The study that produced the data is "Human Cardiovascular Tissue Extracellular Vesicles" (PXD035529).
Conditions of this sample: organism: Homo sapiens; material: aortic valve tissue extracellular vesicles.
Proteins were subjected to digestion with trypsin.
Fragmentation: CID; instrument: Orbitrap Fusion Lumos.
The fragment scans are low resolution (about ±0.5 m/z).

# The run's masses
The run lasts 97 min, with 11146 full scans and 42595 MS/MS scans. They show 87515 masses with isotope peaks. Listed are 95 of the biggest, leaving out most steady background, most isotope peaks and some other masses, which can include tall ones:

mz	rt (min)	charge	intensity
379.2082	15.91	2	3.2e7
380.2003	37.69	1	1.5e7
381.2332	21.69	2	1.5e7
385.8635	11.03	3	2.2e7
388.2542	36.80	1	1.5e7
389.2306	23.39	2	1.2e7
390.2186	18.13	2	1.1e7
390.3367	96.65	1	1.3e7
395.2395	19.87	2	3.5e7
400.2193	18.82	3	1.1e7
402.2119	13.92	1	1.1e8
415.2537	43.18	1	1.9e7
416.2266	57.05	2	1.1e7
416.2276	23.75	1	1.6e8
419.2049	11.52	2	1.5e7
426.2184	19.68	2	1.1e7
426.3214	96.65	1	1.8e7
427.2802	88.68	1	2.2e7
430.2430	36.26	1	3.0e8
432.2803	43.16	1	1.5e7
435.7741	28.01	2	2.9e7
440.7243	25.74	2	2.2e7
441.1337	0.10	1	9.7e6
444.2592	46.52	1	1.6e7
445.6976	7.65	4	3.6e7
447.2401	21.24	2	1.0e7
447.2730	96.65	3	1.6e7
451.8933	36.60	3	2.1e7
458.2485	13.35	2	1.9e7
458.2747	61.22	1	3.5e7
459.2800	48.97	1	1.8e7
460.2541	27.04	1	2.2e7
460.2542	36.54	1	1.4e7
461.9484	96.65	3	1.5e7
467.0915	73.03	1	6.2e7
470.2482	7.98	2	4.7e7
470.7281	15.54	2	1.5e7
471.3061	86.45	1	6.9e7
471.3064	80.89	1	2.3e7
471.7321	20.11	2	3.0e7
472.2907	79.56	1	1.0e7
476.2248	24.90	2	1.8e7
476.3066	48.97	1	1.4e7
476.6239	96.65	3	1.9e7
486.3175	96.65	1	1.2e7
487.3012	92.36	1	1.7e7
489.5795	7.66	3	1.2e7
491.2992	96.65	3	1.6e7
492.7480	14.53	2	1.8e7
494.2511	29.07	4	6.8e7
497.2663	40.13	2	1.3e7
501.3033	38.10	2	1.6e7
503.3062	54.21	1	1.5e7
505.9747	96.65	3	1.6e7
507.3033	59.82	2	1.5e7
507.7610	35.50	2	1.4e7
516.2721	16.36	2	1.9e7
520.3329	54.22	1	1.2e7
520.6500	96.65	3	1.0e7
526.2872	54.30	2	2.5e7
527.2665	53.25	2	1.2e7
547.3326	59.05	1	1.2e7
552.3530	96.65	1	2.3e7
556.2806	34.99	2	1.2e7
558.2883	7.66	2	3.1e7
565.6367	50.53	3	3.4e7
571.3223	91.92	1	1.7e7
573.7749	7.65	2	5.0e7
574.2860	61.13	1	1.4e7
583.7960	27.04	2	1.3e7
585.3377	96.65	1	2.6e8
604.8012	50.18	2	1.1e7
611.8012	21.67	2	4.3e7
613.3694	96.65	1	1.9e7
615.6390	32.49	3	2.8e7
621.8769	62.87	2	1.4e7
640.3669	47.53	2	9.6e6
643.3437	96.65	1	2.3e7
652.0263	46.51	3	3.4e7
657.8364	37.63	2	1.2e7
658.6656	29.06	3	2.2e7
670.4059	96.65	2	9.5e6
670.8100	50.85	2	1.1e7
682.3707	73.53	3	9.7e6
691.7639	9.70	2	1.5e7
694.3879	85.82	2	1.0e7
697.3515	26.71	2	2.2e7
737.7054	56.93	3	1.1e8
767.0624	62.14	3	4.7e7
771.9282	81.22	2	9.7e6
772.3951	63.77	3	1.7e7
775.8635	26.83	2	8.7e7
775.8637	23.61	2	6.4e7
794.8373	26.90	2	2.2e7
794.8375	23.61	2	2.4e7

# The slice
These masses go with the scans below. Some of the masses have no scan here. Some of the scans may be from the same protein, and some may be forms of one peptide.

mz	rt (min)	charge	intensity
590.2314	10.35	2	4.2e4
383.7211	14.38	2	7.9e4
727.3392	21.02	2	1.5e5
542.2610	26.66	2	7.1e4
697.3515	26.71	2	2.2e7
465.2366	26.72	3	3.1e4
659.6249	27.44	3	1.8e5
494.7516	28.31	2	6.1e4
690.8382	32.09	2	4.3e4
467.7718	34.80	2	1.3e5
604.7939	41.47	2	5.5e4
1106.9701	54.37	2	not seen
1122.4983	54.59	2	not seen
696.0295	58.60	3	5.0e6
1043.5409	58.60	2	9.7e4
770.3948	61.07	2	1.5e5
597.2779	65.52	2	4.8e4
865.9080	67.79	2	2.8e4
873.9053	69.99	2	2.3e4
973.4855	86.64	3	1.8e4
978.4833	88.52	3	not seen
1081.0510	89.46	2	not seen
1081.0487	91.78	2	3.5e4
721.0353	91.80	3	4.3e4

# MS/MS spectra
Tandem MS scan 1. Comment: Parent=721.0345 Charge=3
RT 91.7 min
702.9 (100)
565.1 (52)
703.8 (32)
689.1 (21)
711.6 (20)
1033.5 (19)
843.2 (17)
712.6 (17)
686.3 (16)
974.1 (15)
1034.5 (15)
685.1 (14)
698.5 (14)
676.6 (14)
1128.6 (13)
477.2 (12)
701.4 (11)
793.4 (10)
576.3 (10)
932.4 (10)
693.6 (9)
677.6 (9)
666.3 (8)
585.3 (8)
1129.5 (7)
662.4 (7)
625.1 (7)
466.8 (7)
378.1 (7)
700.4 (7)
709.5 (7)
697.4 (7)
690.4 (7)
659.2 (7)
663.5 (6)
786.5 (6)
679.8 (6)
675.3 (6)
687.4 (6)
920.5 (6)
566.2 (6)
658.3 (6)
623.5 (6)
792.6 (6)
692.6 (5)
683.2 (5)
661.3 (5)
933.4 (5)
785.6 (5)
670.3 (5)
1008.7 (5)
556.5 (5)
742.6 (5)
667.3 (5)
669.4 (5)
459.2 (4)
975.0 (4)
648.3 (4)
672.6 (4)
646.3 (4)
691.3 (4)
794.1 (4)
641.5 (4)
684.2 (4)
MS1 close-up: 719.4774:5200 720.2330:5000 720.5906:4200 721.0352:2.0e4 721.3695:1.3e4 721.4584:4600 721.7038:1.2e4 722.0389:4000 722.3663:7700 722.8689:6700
Shortlist:
#1 DVYVVTDQIPVFVTM[+31.9898]FQK	high
From: Transmembrane glycoprotein NMB (GPNMB, Q14956)
Marked peaks: 378.1 is b3, 459.2 is b4-H2O, 477.2 is b4, 565.1 is y9++, 576.3 is b5, 585.3 is y4, 686.3 is y5, 687.4 is y5 isotope, 689.1 is b12++, 793.4 is y13++, 843.2 is y14++, 920.5 is b8, 932.4 is y7, 933.4 is y7 isotope, 974.1 is y16++, 1033.5 is b9, 1034.5 is b9 isotope, 1128.6 is y9, 1129.5 is y9 isotope

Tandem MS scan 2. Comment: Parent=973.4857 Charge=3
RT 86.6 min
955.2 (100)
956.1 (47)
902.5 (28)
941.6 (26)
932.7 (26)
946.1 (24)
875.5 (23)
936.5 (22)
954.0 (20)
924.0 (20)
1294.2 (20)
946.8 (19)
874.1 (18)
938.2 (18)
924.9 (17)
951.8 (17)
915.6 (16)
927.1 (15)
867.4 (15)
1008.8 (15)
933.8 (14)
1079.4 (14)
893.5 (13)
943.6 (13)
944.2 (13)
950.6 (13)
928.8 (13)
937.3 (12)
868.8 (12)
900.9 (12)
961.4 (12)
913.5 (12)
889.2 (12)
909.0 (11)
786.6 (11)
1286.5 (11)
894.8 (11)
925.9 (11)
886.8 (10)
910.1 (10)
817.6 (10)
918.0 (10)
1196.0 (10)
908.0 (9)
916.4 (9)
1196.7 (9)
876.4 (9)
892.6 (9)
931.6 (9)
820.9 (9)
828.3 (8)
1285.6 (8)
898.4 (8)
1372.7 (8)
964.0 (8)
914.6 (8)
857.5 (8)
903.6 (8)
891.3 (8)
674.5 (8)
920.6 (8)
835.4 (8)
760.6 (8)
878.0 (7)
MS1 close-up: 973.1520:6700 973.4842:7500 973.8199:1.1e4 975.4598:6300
Shortlist:
#1 TETPVSQEDALNLM[+15.9949]NENIDILETAIK with an M+1 precursor	high
From: Pantetheine hydrolase VNN2 (VNN2, O95498)
Marked peaks: 674.5 is y6, 760.6 is y13++, 874.1 is y15++, 894.8 is b16++, 902.5 is y8, 903.6 is y8 isotope, 1008.8 is b18++, 1285.6 is b12, 1372.7 is y12

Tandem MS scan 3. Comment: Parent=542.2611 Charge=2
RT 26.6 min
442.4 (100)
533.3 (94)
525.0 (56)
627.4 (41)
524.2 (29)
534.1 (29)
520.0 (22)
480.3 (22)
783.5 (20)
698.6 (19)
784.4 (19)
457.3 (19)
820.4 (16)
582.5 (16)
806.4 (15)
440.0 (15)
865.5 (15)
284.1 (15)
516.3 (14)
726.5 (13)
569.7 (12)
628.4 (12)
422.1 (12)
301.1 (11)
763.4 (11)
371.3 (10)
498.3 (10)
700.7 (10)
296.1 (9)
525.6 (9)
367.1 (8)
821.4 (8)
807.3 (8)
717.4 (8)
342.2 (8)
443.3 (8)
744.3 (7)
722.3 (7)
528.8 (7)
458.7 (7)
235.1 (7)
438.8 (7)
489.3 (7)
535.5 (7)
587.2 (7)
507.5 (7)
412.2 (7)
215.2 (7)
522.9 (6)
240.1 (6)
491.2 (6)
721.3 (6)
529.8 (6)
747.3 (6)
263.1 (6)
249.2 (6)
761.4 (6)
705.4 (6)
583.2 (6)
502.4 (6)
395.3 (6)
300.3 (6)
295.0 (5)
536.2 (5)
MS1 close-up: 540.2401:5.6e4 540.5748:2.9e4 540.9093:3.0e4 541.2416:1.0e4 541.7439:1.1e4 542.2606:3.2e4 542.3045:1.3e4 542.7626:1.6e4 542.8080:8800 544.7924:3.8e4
Shortlist:
#1 GNEGVFIM[+31.9898]GK	high
From: Beta-sarcoglycan (SGCB, Q16585)
Marked peaks: 284.1 is b3-NH3, 301.1 is b3, 457.3 is b5, 480.3 is y4, 533.3 is prec-H2O++, 587.2 is b6-NH3, 627.4 is y5, 628.4 is y5 isotope, 717.4 is b7, 726.5 is y6, 783.5 is y7

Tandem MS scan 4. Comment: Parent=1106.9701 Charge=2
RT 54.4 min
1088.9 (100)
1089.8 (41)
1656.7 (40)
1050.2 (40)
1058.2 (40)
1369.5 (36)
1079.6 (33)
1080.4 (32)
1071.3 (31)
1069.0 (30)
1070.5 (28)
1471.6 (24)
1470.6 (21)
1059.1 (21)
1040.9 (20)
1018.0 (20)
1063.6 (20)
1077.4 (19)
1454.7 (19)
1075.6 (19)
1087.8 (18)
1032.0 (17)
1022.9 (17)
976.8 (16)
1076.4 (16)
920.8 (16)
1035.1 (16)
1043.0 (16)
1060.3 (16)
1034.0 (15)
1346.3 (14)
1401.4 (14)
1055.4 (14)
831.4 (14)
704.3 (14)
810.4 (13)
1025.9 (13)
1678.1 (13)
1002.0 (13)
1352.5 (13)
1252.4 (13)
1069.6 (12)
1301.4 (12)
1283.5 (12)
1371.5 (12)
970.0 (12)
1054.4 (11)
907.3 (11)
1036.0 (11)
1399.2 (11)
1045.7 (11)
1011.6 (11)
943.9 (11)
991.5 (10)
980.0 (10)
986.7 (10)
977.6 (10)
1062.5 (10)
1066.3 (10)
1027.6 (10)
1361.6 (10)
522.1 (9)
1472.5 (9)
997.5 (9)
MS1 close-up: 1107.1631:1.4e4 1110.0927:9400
Shortlist:
#1 DNLTLWTSDM[+31.9898]QGDGEEQNK	low
From: 14-3-3 protein epsilon (YWHAE, P62258), if the peptide is right
Marked peaks: 704.3 is y6, 1352.5 is y12-NH3, 1369.5 is y12, 1470.6 is y13, 1656.7 is y14

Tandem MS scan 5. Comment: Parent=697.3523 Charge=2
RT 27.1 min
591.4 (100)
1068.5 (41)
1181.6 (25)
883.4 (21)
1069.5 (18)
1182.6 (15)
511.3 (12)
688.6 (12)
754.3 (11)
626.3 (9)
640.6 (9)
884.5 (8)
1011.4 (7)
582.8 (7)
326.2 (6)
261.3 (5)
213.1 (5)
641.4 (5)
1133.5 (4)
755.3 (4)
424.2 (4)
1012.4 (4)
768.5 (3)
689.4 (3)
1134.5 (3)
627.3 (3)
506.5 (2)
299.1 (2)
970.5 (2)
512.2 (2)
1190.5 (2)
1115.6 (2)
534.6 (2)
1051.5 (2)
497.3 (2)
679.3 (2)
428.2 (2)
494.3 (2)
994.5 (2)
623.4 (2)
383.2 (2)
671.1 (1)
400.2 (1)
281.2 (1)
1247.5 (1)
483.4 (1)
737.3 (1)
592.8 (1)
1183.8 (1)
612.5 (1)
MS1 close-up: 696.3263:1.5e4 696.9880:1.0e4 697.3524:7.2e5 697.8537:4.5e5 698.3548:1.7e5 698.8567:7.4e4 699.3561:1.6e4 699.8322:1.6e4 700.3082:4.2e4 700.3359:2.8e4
Shortlist:
#1 IVLGQEQDSYGGK	very high
From: Serum amyloid P-component (APCS, P02743)
Marked peaks: 213.1 is b2, 261.3 is y3, 326.2 is b3, 424.2 is y4, 511.3 is b5 or y5, 591.4 is y11++, 626.3 is y6, 627.3 is y6 isotope, 640.6 is y12++ or b6, 688.6 is prec-H2O++, 754.3 is y7, 755.3 is y7 isotope, 768.5 is b7, 883.4 is b8 or y8, 970.5 is b9, 1011.4 is y9, 1012.4 is y9 isotope, 1068.5 is y10, 1069.5 is y10 isotope, 1115.6 is b10-H2O, 1133.5 is b10, 1134.5 is b10 isotope, 1181.6 is y11, 1182.6 is y11 isotope, 1190.5 is b11

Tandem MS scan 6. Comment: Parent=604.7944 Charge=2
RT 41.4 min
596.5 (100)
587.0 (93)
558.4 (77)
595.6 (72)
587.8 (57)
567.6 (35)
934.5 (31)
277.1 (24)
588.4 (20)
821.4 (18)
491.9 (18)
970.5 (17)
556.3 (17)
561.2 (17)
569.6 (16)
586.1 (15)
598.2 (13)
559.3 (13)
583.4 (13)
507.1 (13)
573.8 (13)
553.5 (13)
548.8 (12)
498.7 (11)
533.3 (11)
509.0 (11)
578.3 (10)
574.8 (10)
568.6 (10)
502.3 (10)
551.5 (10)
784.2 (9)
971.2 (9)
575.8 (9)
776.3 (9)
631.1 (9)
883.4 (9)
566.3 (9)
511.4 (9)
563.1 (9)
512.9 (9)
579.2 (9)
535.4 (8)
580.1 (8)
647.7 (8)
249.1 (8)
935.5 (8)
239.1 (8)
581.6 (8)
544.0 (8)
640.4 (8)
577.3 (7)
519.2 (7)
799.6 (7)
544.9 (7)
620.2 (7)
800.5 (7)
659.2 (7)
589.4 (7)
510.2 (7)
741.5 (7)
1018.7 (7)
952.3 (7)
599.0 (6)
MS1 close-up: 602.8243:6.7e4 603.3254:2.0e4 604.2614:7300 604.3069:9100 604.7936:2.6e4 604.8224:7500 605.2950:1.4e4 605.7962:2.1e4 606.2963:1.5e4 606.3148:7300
Shortlist:
#1 IVLGQEQDSYG	low
From: Serum amyloid P-component (APCS, P02743), if the peptide is right
Marked peaks: 239.1 is y2, 511.4 is b5, 595.6 is prec-H2O++, 640.4 is b6, 883.4 is y8 or b8, 970.5 is b9

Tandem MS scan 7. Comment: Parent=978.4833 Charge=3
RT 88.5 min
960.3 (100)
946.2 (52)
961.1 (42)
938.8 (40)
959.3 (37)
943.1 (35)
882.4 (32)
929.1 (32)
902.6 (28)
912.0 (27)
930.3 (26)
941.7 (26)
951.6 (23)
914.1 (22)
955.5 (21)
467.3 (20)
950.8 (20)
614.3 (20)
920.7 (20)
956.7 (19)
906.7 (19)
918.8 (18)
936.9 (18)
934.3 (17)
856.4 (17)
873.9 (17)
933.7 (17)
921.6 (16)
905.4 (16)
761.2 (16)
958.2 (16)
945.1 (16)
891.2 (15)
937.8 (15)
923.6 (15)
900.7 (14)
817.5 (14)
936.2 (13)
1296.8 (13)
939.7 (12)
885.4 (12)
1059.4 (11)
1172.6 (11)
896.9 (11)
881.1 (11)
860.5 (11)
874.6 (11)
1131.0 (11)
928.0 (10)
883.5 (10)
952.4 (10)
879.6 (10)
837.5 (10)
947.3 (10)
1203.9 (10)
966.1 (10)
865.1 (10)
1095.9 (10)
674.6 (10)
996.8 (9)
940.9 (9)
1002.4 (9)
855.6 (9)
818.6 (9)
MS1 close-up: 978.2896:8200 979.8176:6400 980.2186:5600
Shortlist:
#1 TETPVSQEDALNLM[+31.9898]NENIDILETAIK	very low
From: Pantetheine hydrolase VNN2 (VNN2, O95498), if the peptide is right
Marked peaks: 674.6 is y6, 882.4 is y15++, 902.6 is y8, 938.8 is y16++, 960.3 is b17++, 1203.9 is y21++

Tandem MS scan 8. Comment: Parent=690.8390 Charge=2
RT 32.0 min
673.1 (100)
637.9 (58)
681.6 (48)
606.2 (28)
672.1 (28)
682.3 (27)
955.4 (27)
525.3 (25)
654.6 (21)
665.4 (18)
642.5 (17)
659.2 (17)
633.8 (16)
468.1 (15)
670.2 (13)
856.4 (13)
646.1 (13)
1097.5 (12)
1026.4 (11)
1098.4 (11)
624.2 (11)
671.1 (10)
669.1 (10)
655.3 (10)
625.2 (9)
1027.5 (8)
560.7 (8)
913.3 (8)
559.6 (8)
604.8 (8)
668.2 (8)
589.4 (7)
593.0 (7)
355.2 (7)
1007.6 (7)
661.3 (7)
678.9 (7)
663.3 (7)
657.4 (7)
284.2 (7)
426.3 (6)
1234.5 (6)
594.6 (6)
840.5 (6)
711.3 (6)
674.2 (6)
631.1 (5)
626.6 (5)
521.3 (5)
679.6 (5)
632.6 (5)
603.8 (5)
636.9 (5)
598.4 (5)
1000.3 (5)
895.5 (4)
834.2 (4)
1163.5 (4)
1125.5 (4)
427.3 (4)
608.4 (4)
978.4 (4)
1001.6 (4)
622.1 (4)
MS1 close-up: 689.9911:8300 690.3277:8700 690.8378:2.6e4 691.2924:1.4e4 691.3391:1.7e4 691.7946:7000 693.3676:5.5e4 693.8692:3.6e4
Shortlist:
#1 GILAADESVGSM[+31.9898]AK	high
From: Fructose-bisphosphate aldolase C (ALDOC, P09972)
Marked peaks: 284.2 is b3, 355.2 is b4, 426.3 is b5, 468.1 is y4, 525.3 is y5, 606.2 is y6-H2O or y12++, 624.2 is y6, 681.6 is prec-H2O++, 711.3 is y7, 840.5 is y8, 856.4 is b9, 895.5 is b10-H2O, 913.3 is b10, 955.4 is y9, 1000.3 is b11, 1026.4 is y10, 1027.5 is y10 isotope, 1097.5 is y11, 1163.5 is b12, 1234.5 is b13

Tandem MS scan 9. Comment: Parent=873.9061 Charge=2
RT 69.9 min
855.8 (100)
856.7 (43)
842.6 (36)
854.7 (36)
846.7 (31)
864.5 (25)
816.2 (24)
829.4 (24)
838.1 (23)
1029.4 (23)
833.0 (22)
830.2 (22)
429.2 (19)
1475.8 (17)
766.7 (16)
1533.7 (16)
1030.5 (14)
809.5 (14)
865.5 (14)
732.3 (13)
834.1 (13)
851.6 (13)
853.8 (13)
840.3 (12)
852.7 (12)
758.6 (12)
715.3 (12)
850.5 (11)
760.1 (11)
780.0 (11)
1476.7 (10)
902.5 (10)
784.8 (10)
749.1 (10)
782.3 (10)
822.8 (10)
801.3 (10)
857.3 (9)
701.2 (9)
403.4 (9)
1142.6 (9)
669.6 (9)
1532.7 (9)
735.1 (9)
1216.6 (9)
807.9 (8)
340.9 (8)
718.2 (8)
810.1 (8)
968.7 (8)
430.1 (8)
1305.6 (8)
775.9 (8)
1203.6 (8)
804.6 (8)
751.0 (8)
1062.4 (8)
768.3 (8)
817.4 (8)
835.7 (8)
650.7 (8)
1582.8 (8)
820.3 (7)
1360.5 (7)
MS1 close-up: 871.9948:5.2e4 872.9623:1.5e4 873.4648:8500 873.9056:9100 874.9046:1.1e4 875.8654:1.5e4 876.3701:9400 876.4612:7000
Shortlist:
#1 TSITSDIGM[+31.9898]QFFDPR	low
From: Beta-sarcoglycan (SGCB, Q16585), if the peptide is right
Marked peaks: 403.4 is b4, 780.0 is y13++, 809.5 is y6, 1029.4 is y8, 1030.5 is y8 isotope, 1142.6 is y9, 1360.5 is b12, 1475.8 is b13, 1476.7 is b13 isotope

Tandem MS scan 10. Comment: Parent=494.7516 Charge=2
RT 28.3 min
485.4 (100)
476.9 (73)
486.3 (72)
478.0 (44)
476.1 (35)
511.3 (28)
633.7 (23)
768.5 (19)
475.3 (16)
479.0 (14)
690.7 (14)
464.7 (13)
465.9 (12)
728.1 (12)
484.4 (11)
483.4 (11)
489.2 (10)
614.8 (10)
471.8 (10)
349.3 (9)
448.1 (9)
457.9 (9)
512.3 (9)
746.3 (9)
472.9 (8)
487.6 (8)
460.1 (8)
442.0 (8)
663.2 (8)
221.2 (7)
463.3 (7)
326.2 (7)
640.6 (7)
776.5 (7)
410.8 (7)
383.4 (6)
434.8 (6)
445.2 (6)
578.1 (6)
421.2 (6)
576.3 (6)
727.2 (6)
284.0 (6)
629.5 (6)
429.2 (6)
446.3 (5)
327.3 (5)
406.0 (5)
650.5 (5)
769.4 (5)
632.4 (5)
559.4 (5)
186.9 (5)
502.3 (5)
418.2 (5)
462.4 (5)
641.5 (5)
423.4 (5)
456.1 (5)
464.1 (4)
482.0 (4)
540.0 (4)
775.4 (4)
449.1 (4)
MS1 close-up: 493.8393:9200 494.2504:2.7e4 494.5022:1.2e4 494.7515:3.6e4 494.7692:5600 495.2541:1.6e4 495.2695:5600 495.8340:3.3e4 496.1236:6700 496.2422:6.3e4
Against scan 5, this peptide measures about 405.20 Da lighter. Shared peaks include scan 5's b3 and b7. Shifted by that mass: scan 5's y6 to 221.2 (y2 here), y7 to 349.3 (y3 here), y10 to 663.2 (y6 here).
Shortlist:
#1 IVLGQEQDS	very high
From: Serum amyloid P-component (APCS, P02743) (or a close relative)
Marked peaks: 221.2 is y2, 326.2 is b3, 349.3 is y3, 383.4 is b4, 460.1 is y4-H2O, 485.4 is prec-H2O++, 511.3 is b5, 512.3 is b5 isotope, 640.6 is b6, 663.2 is y6, 768.5 is b7, 769.4 is b7 isotope

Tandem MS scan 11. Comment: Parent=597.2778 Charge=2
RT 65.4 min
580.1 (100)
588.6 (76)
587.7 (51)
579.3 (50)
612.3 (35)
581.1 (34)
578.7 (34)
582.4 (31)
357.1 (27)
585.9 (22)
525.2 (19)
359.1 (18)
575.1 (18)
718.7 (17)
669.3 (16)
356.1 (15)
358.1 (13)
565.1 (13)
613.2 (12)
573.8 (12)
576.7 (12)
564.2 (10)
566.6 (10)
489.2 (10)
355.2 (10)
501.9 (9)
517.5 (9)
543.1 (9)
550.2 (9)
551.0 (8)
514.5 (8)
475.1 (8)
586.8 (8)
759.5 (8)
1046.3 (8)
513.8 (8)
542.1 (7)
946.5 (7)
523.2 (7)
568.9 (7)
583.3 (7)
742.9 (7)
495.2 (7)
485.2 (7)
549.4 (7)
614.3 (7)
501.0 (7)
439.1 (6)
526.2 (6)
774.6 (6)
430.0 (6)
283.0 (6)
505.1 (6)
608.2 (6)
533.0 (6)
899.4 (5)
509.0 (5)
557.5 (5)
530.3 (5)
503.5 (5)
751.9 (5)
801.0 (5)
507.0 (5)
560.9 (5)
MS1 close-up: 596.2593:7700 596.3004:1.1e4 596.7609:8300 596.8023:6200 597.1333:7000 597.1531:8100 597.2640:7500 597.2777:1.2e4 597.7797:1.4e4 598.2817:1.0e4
Shortlist:
#1 AYSLFSYNTQ	low
From: Serum amyloid P-component (APCS, P02743), if the peptide is right
Marked peaks: 525.2 is y4, 526.2 is y4 isotope, 564.2 is b5-H2O, 582.4 is b5, 583.3 is b5 isotope, 588.6 is prec-H2O++, 612.3 is y5, 613.2 is y5 isotope, 669.3 is b6, 759.5 is y6, 946.5 is b8

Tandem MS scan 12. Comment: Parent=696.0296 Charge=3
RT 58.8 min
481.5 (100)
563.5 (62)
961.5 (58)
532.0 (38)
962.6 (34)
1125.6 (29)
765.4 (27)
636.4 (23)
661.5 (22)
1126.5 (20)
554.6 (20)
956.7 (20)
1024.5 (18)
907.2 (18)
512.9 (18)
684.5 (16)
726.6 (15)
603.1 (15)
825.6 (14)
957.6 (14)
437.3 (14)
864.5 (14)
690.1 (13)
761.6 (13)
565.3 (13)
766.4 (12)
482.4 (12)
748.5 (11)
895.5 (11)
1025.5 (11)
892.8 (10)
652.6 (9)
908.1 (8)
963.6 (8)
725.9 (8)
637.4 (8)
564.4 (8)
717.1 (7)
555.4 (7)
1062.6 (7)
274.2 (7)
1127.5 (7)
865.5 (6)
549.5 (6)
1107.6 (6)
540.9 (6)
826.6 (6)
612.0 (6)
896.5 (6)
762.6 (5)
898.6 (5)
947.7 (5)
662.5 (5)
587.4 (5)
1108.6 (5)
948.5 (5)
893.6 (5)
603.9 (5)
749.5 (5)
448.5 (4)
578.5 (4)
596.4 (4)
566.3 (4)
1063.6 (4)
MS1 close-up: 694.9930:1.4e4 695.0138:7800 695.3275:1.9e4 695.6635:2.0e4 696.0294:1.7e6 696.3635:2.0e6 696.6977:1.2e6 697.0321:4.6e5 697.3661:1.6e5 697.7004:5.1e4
Shortlist:
#1 NAVHVNLFETPVEAQYVR	very high
From: Lactadherin (MFGE8, Q08431)
Marked peaks: 274.2 is y2, 437.3 is y3, 481.5 is y8++, 512.9 is b9++, 532.0 is y9++, 563.5 is b10++, 565.3 is y4, 566.3 is y4 isotope, 587.4 is y10-H2O++, 596.4 is y10++, 603.1 is b11-H2O++, 612.0 is b11++, 636.4 is y5, 637.4 is y5 isotope, 661.5 is b12++, 690.1 is prec-H2O+++, 725.9 is b13++, 726.6 is y12++, 748.5 is b7, 749.5 is b7 isotope, 761.6 is b14++, 765.4 is y6, 766.4 is y6 isotope, 825.6 is b15++, 864.5 is y7, 865.5 is y7 isotope, 895.5 is b8, 896.5 is b8 isotope, 907.2 is b16++, 956.7 is b17++, 961.5 is y8, 962.6 is y8 isotope, 1024.5 is b9, 1025.5 is b9 isotope, 1062.6 is y9, 1063.6 is y9 isotope, 1107.6 is b10-H2O, 1125.6 is b10, 1126.5 is b10 isotope

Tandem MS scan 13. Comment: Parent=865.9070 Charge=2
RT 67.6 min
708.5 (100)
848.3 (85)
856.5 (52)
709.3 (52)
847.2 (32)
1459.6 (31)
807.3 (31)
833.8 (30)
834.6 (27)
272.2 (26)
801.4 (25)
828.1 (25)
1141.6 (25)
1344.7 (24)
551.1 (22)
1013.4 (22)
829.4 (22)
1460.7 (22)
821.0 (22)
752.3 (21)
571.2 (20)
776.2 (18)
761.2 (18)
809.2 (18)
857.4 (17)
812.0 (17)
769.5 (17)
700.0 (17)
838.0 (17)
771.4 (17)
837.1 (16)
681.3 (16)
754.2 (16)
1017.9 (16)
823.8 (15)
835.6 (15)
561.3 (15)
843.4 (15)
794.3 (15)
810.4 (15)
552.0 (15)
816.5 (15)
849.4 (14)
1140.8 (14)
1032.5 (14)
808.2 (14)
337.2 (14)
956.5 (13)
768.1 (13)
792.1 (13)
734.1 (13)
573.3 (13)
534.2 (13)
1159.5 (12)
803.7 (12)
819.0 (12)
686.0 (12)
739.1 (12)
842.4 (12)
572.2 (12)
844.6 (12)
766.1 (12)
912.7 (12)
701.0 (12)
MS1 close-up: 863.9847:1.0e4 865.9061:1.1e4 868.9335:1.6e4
Shortlist:
#1 TSITSDIGM[+15.9949]QFFDPR	very high
From: Beta-sarcoglycan (SGCB, Q16585)
Marked peaks: 272.2 is y2, 534.2 is y4, 681.3 is y5, 809.2 is y6, 856.5 is prec-H2O++, 956.5 is y7, 1013.4 is y8, 1032.5 is b10-H2O, 1344.7 is b12, 1459.6 is b13, 1460.7 is b13 isotope

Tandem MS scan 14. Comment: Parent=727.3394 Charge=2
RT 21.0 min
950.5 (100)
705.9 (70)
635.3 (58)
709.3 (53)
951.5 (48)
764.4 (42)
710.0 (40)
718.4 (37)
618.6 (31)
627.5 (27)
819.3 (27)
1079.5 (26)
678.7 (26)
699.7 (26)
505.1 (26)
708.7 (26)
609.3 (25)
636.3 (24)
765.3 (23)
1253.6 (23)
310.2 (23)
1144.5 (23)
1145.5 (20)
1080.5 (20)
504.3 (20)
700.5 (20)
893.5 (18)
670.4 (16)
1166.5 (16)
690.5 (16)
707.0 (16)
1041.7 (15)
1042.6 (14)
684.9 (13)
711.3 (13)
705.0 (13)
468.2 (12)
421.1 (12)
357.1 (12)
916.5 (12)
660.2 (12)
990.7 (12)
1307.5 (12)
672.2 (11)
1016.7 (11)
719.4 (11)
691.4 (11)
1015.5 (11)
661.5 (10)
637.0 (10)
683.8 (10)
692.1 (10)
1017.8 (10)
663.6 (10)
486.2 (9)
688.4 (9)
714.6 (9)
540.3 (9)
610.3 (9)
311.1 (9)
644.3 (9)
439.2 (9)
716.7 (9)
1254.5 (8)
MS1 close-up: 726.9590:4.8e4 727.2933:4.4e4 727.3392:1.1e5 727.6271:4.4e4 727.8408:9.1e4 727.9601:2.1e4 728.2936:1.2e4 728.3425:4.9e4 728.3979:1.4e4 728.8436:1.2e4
Shortlist:
#1 LSSSEGEEPVEYK	very high
From: Integrin alpha-5 (ITGA5, P08648)
Marked peaks: 310.2 is y2, 357.1 is b4-H2O, 439.2 is y3, 486.2 is b5-H2O, 504.3 is b5, 540.3 is y9++, 627.5 is y11++, 635.3 is y5, 636.3 is y5 isotope, 718.4 is prec-H2O++, 764.4 is y6, 765.3 is y6 isotope, 819.3 is b8, 893.5 is y7, 916.5 is b9, 950.5 is y8, 951.5 is y8 isotope, 1015.5 is b10, 1079.5 is y9, 1080.5 is y9 isotope, 1144.5 is b11, 1145.5 is b11 isotope, 1166.5 is y10, 1253.6 is y11, 1254.5 is y11 isotope, 1307.5 is b12

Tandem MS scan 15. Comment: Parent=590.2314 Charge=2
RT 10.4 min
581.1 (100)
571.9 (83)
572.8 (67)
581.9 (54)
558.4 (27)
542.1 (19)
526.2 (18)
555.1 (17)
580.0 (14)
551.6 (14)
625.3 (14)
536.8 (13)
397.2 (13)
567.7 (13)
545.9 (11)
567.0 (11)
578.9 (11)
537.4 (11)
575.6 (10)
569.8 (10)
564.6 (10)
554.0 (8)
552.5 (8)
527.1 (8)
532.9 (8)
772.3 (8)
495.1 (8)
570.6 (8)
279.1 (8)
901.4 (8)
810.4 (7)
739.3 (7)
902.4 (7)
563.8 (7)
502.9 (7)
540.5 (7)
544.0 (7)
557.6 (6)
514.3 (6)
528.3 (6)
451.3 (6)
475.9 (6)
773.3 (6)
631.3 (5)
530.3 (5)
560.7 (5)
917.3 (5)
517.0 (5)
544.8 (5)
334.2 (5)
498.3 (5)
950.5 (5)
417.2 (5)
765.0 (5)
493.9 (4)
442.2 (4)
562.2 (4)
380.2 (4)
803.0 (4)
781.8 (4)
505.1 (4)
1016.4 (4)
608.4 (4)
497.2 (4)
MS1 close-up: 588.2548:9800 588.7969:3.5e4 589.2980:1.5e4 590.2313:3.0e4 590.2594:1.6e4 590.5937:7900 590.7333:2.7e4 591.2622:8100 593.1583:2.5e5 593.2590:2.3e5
Shortlist:
#1 YDEM[+15.9949]VESM[+31.9898]K	high
From: 14-3-3 protein epsilon (YWHAE, P62258)
Marked peaks: 279.1 is b2, 397.2 is y3, 526.2 is y4, 555.1 is b4, 581.1 is prec-H2O++, 625.3 is y5, 772.3 is y6, 901.4 is y7, 1016.4 is y8

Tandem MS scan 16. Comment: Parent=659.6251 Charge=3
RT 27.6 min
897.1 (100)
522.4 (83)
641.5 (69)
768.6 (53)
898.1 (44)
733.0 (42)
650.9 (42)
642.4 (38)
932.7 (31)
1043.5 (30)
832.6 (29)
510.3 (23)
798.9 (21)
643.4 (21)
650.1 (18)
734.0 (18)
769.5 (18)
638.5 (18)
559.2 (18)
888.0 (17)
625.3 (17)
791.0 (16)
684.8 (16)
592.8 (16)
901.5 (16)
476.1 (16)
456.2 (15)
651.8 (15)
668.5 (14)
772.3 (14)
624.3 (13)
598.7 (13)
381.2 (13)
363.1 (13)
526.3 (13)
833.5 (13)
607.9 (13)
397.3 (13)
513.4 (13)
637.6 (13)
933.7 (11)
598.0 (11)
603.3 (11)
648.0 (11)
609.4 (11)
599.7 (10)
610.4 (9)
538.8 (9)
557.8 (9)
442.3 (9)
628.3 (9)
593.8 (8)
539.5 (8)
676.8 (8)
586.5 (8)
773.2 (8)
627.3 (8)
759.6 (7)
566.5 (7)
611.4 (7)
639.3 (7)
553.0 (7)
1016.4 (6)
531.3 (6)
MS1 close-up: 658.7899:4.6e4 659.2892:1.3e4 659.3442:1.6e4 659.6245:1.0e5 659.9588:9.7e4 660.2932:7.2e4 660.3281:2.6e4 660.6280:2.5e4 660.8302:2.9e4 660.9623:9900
Against scan 15, the neutral mass is about 797.41 Da heavier. Shared peaks include that scan's y6, y7 and y8.
Shortlist:
#1 LAEQAERYDEM[+31.9898]VESM[+15.9949]K	high
From: 14-3-3 protein epsilon (YWHAE, P62258)
Marked peaks: 381.2 is y3, 442.3 is b4, 510.3 is y4, 513.4 is b5, 538.8 is b9++, 603.3 is b10++, 609.4 is y5, 668.5 is y10++, 684.8 is b11++, 733.0 is y11++, 759.6 is y12-H2O++, 768.6 is y12++, 772.3 is y6, 773.2 is y6 isotope, 798.9 is b13++, 832.6 is y13++, 897.1 is y14++, 901.5 is y7, 932.7 is y15++, 1016.4 is y8

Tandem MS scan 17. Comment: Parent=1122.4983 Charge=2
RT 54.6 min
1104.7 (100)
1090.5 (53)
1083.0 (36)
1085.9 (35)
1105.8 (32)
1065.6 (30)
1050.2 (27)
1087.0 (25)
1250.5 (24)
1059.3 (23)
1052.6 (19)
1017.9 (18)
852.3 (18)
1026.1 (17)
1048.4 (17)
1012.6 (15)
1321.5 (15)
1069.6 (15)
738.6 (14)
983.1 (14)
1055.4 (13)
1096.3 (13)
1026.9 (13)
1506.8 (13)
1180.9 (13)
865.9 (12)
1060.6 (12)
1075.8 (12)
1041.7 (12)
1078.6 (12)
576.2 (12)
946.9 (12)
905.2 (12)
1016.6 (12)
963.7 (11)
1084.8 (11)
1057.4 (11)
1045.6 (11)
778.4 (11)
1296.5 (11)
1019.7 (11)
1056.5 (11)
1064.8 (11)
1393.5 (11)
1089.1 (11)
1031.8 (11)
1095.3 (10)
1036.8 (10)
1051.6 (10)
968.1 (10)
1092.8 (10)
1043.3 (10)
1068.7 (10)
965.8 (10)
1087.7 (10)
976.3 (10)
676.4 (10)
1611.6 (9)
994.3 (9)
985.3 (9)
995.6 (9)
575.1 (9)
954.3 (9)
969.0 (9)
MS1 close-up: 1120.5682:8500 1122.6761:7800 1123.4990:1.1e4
Shortlist:
#1 YEGSGEDGGAAAQSLYIANHAY	high
From: Fructose-bisphosphate aldolase C (ALDOC, P09972)
Marked peaks: 575.1 is y5, 852.3 is b9, 905.2 is b10-H2O, 994.3 is b11, 1051.6 is y9, 1065.6 is b12, 1250.5 is y11, 1321.5 is y12, 1393.5 is b15, 1506.8 is y15

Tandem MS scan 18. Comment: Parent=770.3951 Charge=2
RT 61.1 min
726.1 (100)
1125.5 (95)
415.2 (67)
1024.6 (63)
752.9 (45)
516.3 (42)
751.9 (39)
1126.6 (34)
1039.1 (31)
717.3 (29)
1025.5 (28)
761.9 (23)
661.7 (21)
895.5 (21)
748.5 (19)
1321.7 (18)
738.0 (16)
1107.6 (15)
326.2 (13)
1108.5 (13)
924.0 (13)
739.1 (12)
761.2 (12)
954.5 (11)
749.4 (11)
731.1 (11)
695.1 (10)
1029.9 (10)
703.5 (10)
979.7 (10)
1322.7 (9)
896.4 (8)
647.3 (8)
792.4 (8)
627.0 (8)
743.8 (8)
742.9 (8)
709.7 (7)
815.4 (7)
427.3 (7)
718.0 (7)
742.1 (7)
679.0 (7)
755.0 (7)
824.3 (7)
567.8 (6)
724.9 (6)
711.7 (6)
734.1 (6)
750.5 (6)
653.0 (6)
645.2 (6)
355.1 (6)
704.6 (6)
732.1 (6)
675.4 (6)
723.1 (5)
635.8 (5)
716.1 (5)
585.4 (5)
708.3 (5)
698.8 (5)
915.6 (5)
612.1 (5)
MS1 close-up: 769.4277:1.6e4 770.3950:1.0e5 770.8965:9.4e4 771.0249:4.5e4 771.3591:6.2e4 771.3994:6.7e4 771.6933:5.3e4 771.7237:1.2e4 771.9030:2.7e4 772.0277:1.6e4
Relative to scan 12, this peptide measures about 546.29 Da lighter. Recurring here: that scan's b7, b8, b9, b10, b12++ and b13++. Moved by the same mass: that scan's y8 to 415.2 (y4 here), y9 to 516.3 (y5 here).
Shortlist:
#1 NAVHVNLFETPVEA	very high
From: Lactadherin (MFGE8, Q08431)
Marked peaks: 415.2 is y4, 516.3 is y5, 661.7 is b12++, 726.1 is b13++, 748.5 is b7, 749.4 is b7 isotope, 792.4 is y7, 895.5 is b8, 896.4 is b8 isotope, 1024.6 is b9, 1025.5 is b9 isotope, 1107.6 is b10-H2O, 1125.5 is b10, 1126.6 is b10 isotope, 1321.7 is b12, 1322.7 is b12 isotope

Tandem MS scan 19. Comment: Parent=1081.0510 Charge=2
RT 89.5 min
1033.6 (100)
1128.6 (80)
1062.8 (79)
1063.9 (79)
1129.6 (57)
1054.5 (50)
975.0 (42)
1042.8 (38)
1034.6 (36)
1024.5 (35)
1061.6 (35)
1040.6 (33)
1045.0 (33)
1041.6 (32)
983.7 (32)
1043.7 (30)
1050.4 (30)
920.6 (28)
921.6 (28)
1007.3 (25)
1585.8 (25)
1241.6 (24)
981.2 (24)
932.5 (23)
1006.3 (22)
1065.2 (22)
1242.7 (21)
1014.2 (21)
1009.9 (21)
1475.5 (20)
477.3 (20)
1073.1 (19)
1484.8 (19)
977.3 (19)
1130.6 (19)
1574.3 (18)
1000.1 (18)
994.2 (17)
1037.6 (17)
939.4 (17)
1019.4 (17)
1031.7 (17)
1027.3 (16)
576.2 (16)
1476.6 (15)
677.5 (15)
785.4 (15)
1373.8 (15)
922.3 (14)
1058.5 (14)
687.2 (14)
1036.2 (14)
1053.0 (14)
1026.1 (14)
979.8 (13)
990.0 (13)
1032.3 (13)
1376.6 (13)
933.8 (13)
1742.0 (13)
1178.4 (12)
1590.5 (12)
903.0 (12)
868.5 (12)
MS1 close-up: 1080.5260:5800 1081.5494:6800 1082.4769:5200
The same neutral mass as scan 1, in a different charge state, but 2 min earlier. Recurring here: that scan's b4, b5, b8, b9, y7 and y9.
Shortlist:
#1 DVYVVTDQIPVFVTM[+31.9898]FQK	high
From: Transmembrane glycoprotein NMB (GPNMB, Q14956)
Marked peaks: 477.3 is b4, 576.2 is b5, 677.5 is b6, 785.4 is y6, 920.6 is b8, 932.5 is y7, 1031.7 is y8, 1033.6 is b9, 1034.6 is b9 isotope, 1128.6 is y9, 1129.6 is y9 isotope, 1241.6 is y10, 1242.7 is y10 isotope, 1376.6 is b12, 1484.8 is y12, 1585.8 is y13

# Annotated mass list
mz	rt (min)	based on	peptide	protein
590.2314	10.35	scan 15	YDEM[+15.9949]VESM[+31.9898]K	YWHAE
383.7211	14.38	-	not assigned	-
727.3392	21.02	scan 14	LSSSEGEEPVEYK	ITGA5
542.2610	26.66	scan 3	GNEGVFIM[+31.9898]GK	SGCB
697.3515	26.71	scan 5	IVLGQEQDSYGGK	APCS
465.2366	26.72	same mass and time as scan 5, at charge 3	IVLGQEQDSYGGK	APCS
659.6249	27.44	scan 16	LAEQAERYDEM[+31.9898]VESM[+15.9949]K	YWHAE
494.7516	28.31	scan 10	IVLGQEQDS	APCS (or a close relative)
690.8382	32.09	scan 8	GILAADESVGSM[+31.9898]AK	ALDOC
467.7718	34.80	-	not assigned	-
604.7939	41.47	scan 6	IVLGQEQDSYG (only a guess)	APCS, if the peptide is right
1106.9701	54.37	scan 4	DNLTLWTSDM[+31.9898]QGDGEEQNK (only a guess)	YWHAE, if the peptide is right
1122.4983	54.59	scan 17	YEGSGEDGGAAAQSLYIANHAY	ALDOC
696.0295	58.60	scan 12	NAVHVNLFETPVEAQYVR	MFGE8
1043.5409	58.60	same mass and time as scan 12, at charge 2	NAVHVNLFETPVEAQYVR	MFGE8
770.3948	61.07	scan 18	NAVHVNLFETPVEA	MFGE8
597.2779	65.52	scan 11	AYSLFSYNTQ (only a guess)	APCS, if the peptide is right
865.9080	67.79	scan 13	TSITSDIGM[+15.9949]QFFDPR	SGCB
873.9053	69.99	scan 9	TSITSDIGM[+31.9898]QFFDPR (only a guess)	SGCB, if the peptide is right
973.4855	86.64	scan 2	TETPVSQEDALNLM[+15.9949]NENIDILETAIK with an M+1 precursor	VNN2
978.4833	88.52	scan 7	TETPVSQEDALNLM[+31.9898]NENIDILETAIK (only a guess)	VNN2, if the peptide is right
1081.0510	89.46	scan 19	DVYVVTDQIPVFVTM[+31.9898]FQK	GPNMB
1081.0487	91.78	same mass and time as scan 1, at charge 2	DVYVVTDQIPVFVTM[+31.9898]FQK	GPNMB
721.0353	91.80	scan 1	DVYVVTDQIPVFVTM[+31.9898]FQK	GPNMB

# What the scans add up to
- Scans 3 and 13: 2 peptides of Beta-sarcoglycan (SGCB, Q16585). These scans cover residues 160-174 and 228-237 of its 318 residues. Scan 9 may belong here too.
- Scans 5 and 10: 2 peptides of Serum amyloid P-component (APCS, P02743). These scans cover residues 150-162 of its 223 residues. 1 of the peptides could also come from a close relative. Scans 6 and 11 may belong here too.
- Scans 8 and 17: 2 peptides of Fructose-bisphosphate aldolase C (ALDOC, P09972). These scans cover residues 29-42 and 343-364 of its 364 residues.
- Scans 12 and 18: 2 peptides of Lactadherin (MFGE8, Q08431). These scans cover residues 189-206 of its 387 residues.
- Scans 15 and 16: 2 peptides of 14-3-3 protein epsilon (YWHAE, P62258). These scans cover residues 13-28 of its 255 residues. Scan 4 may belong here too.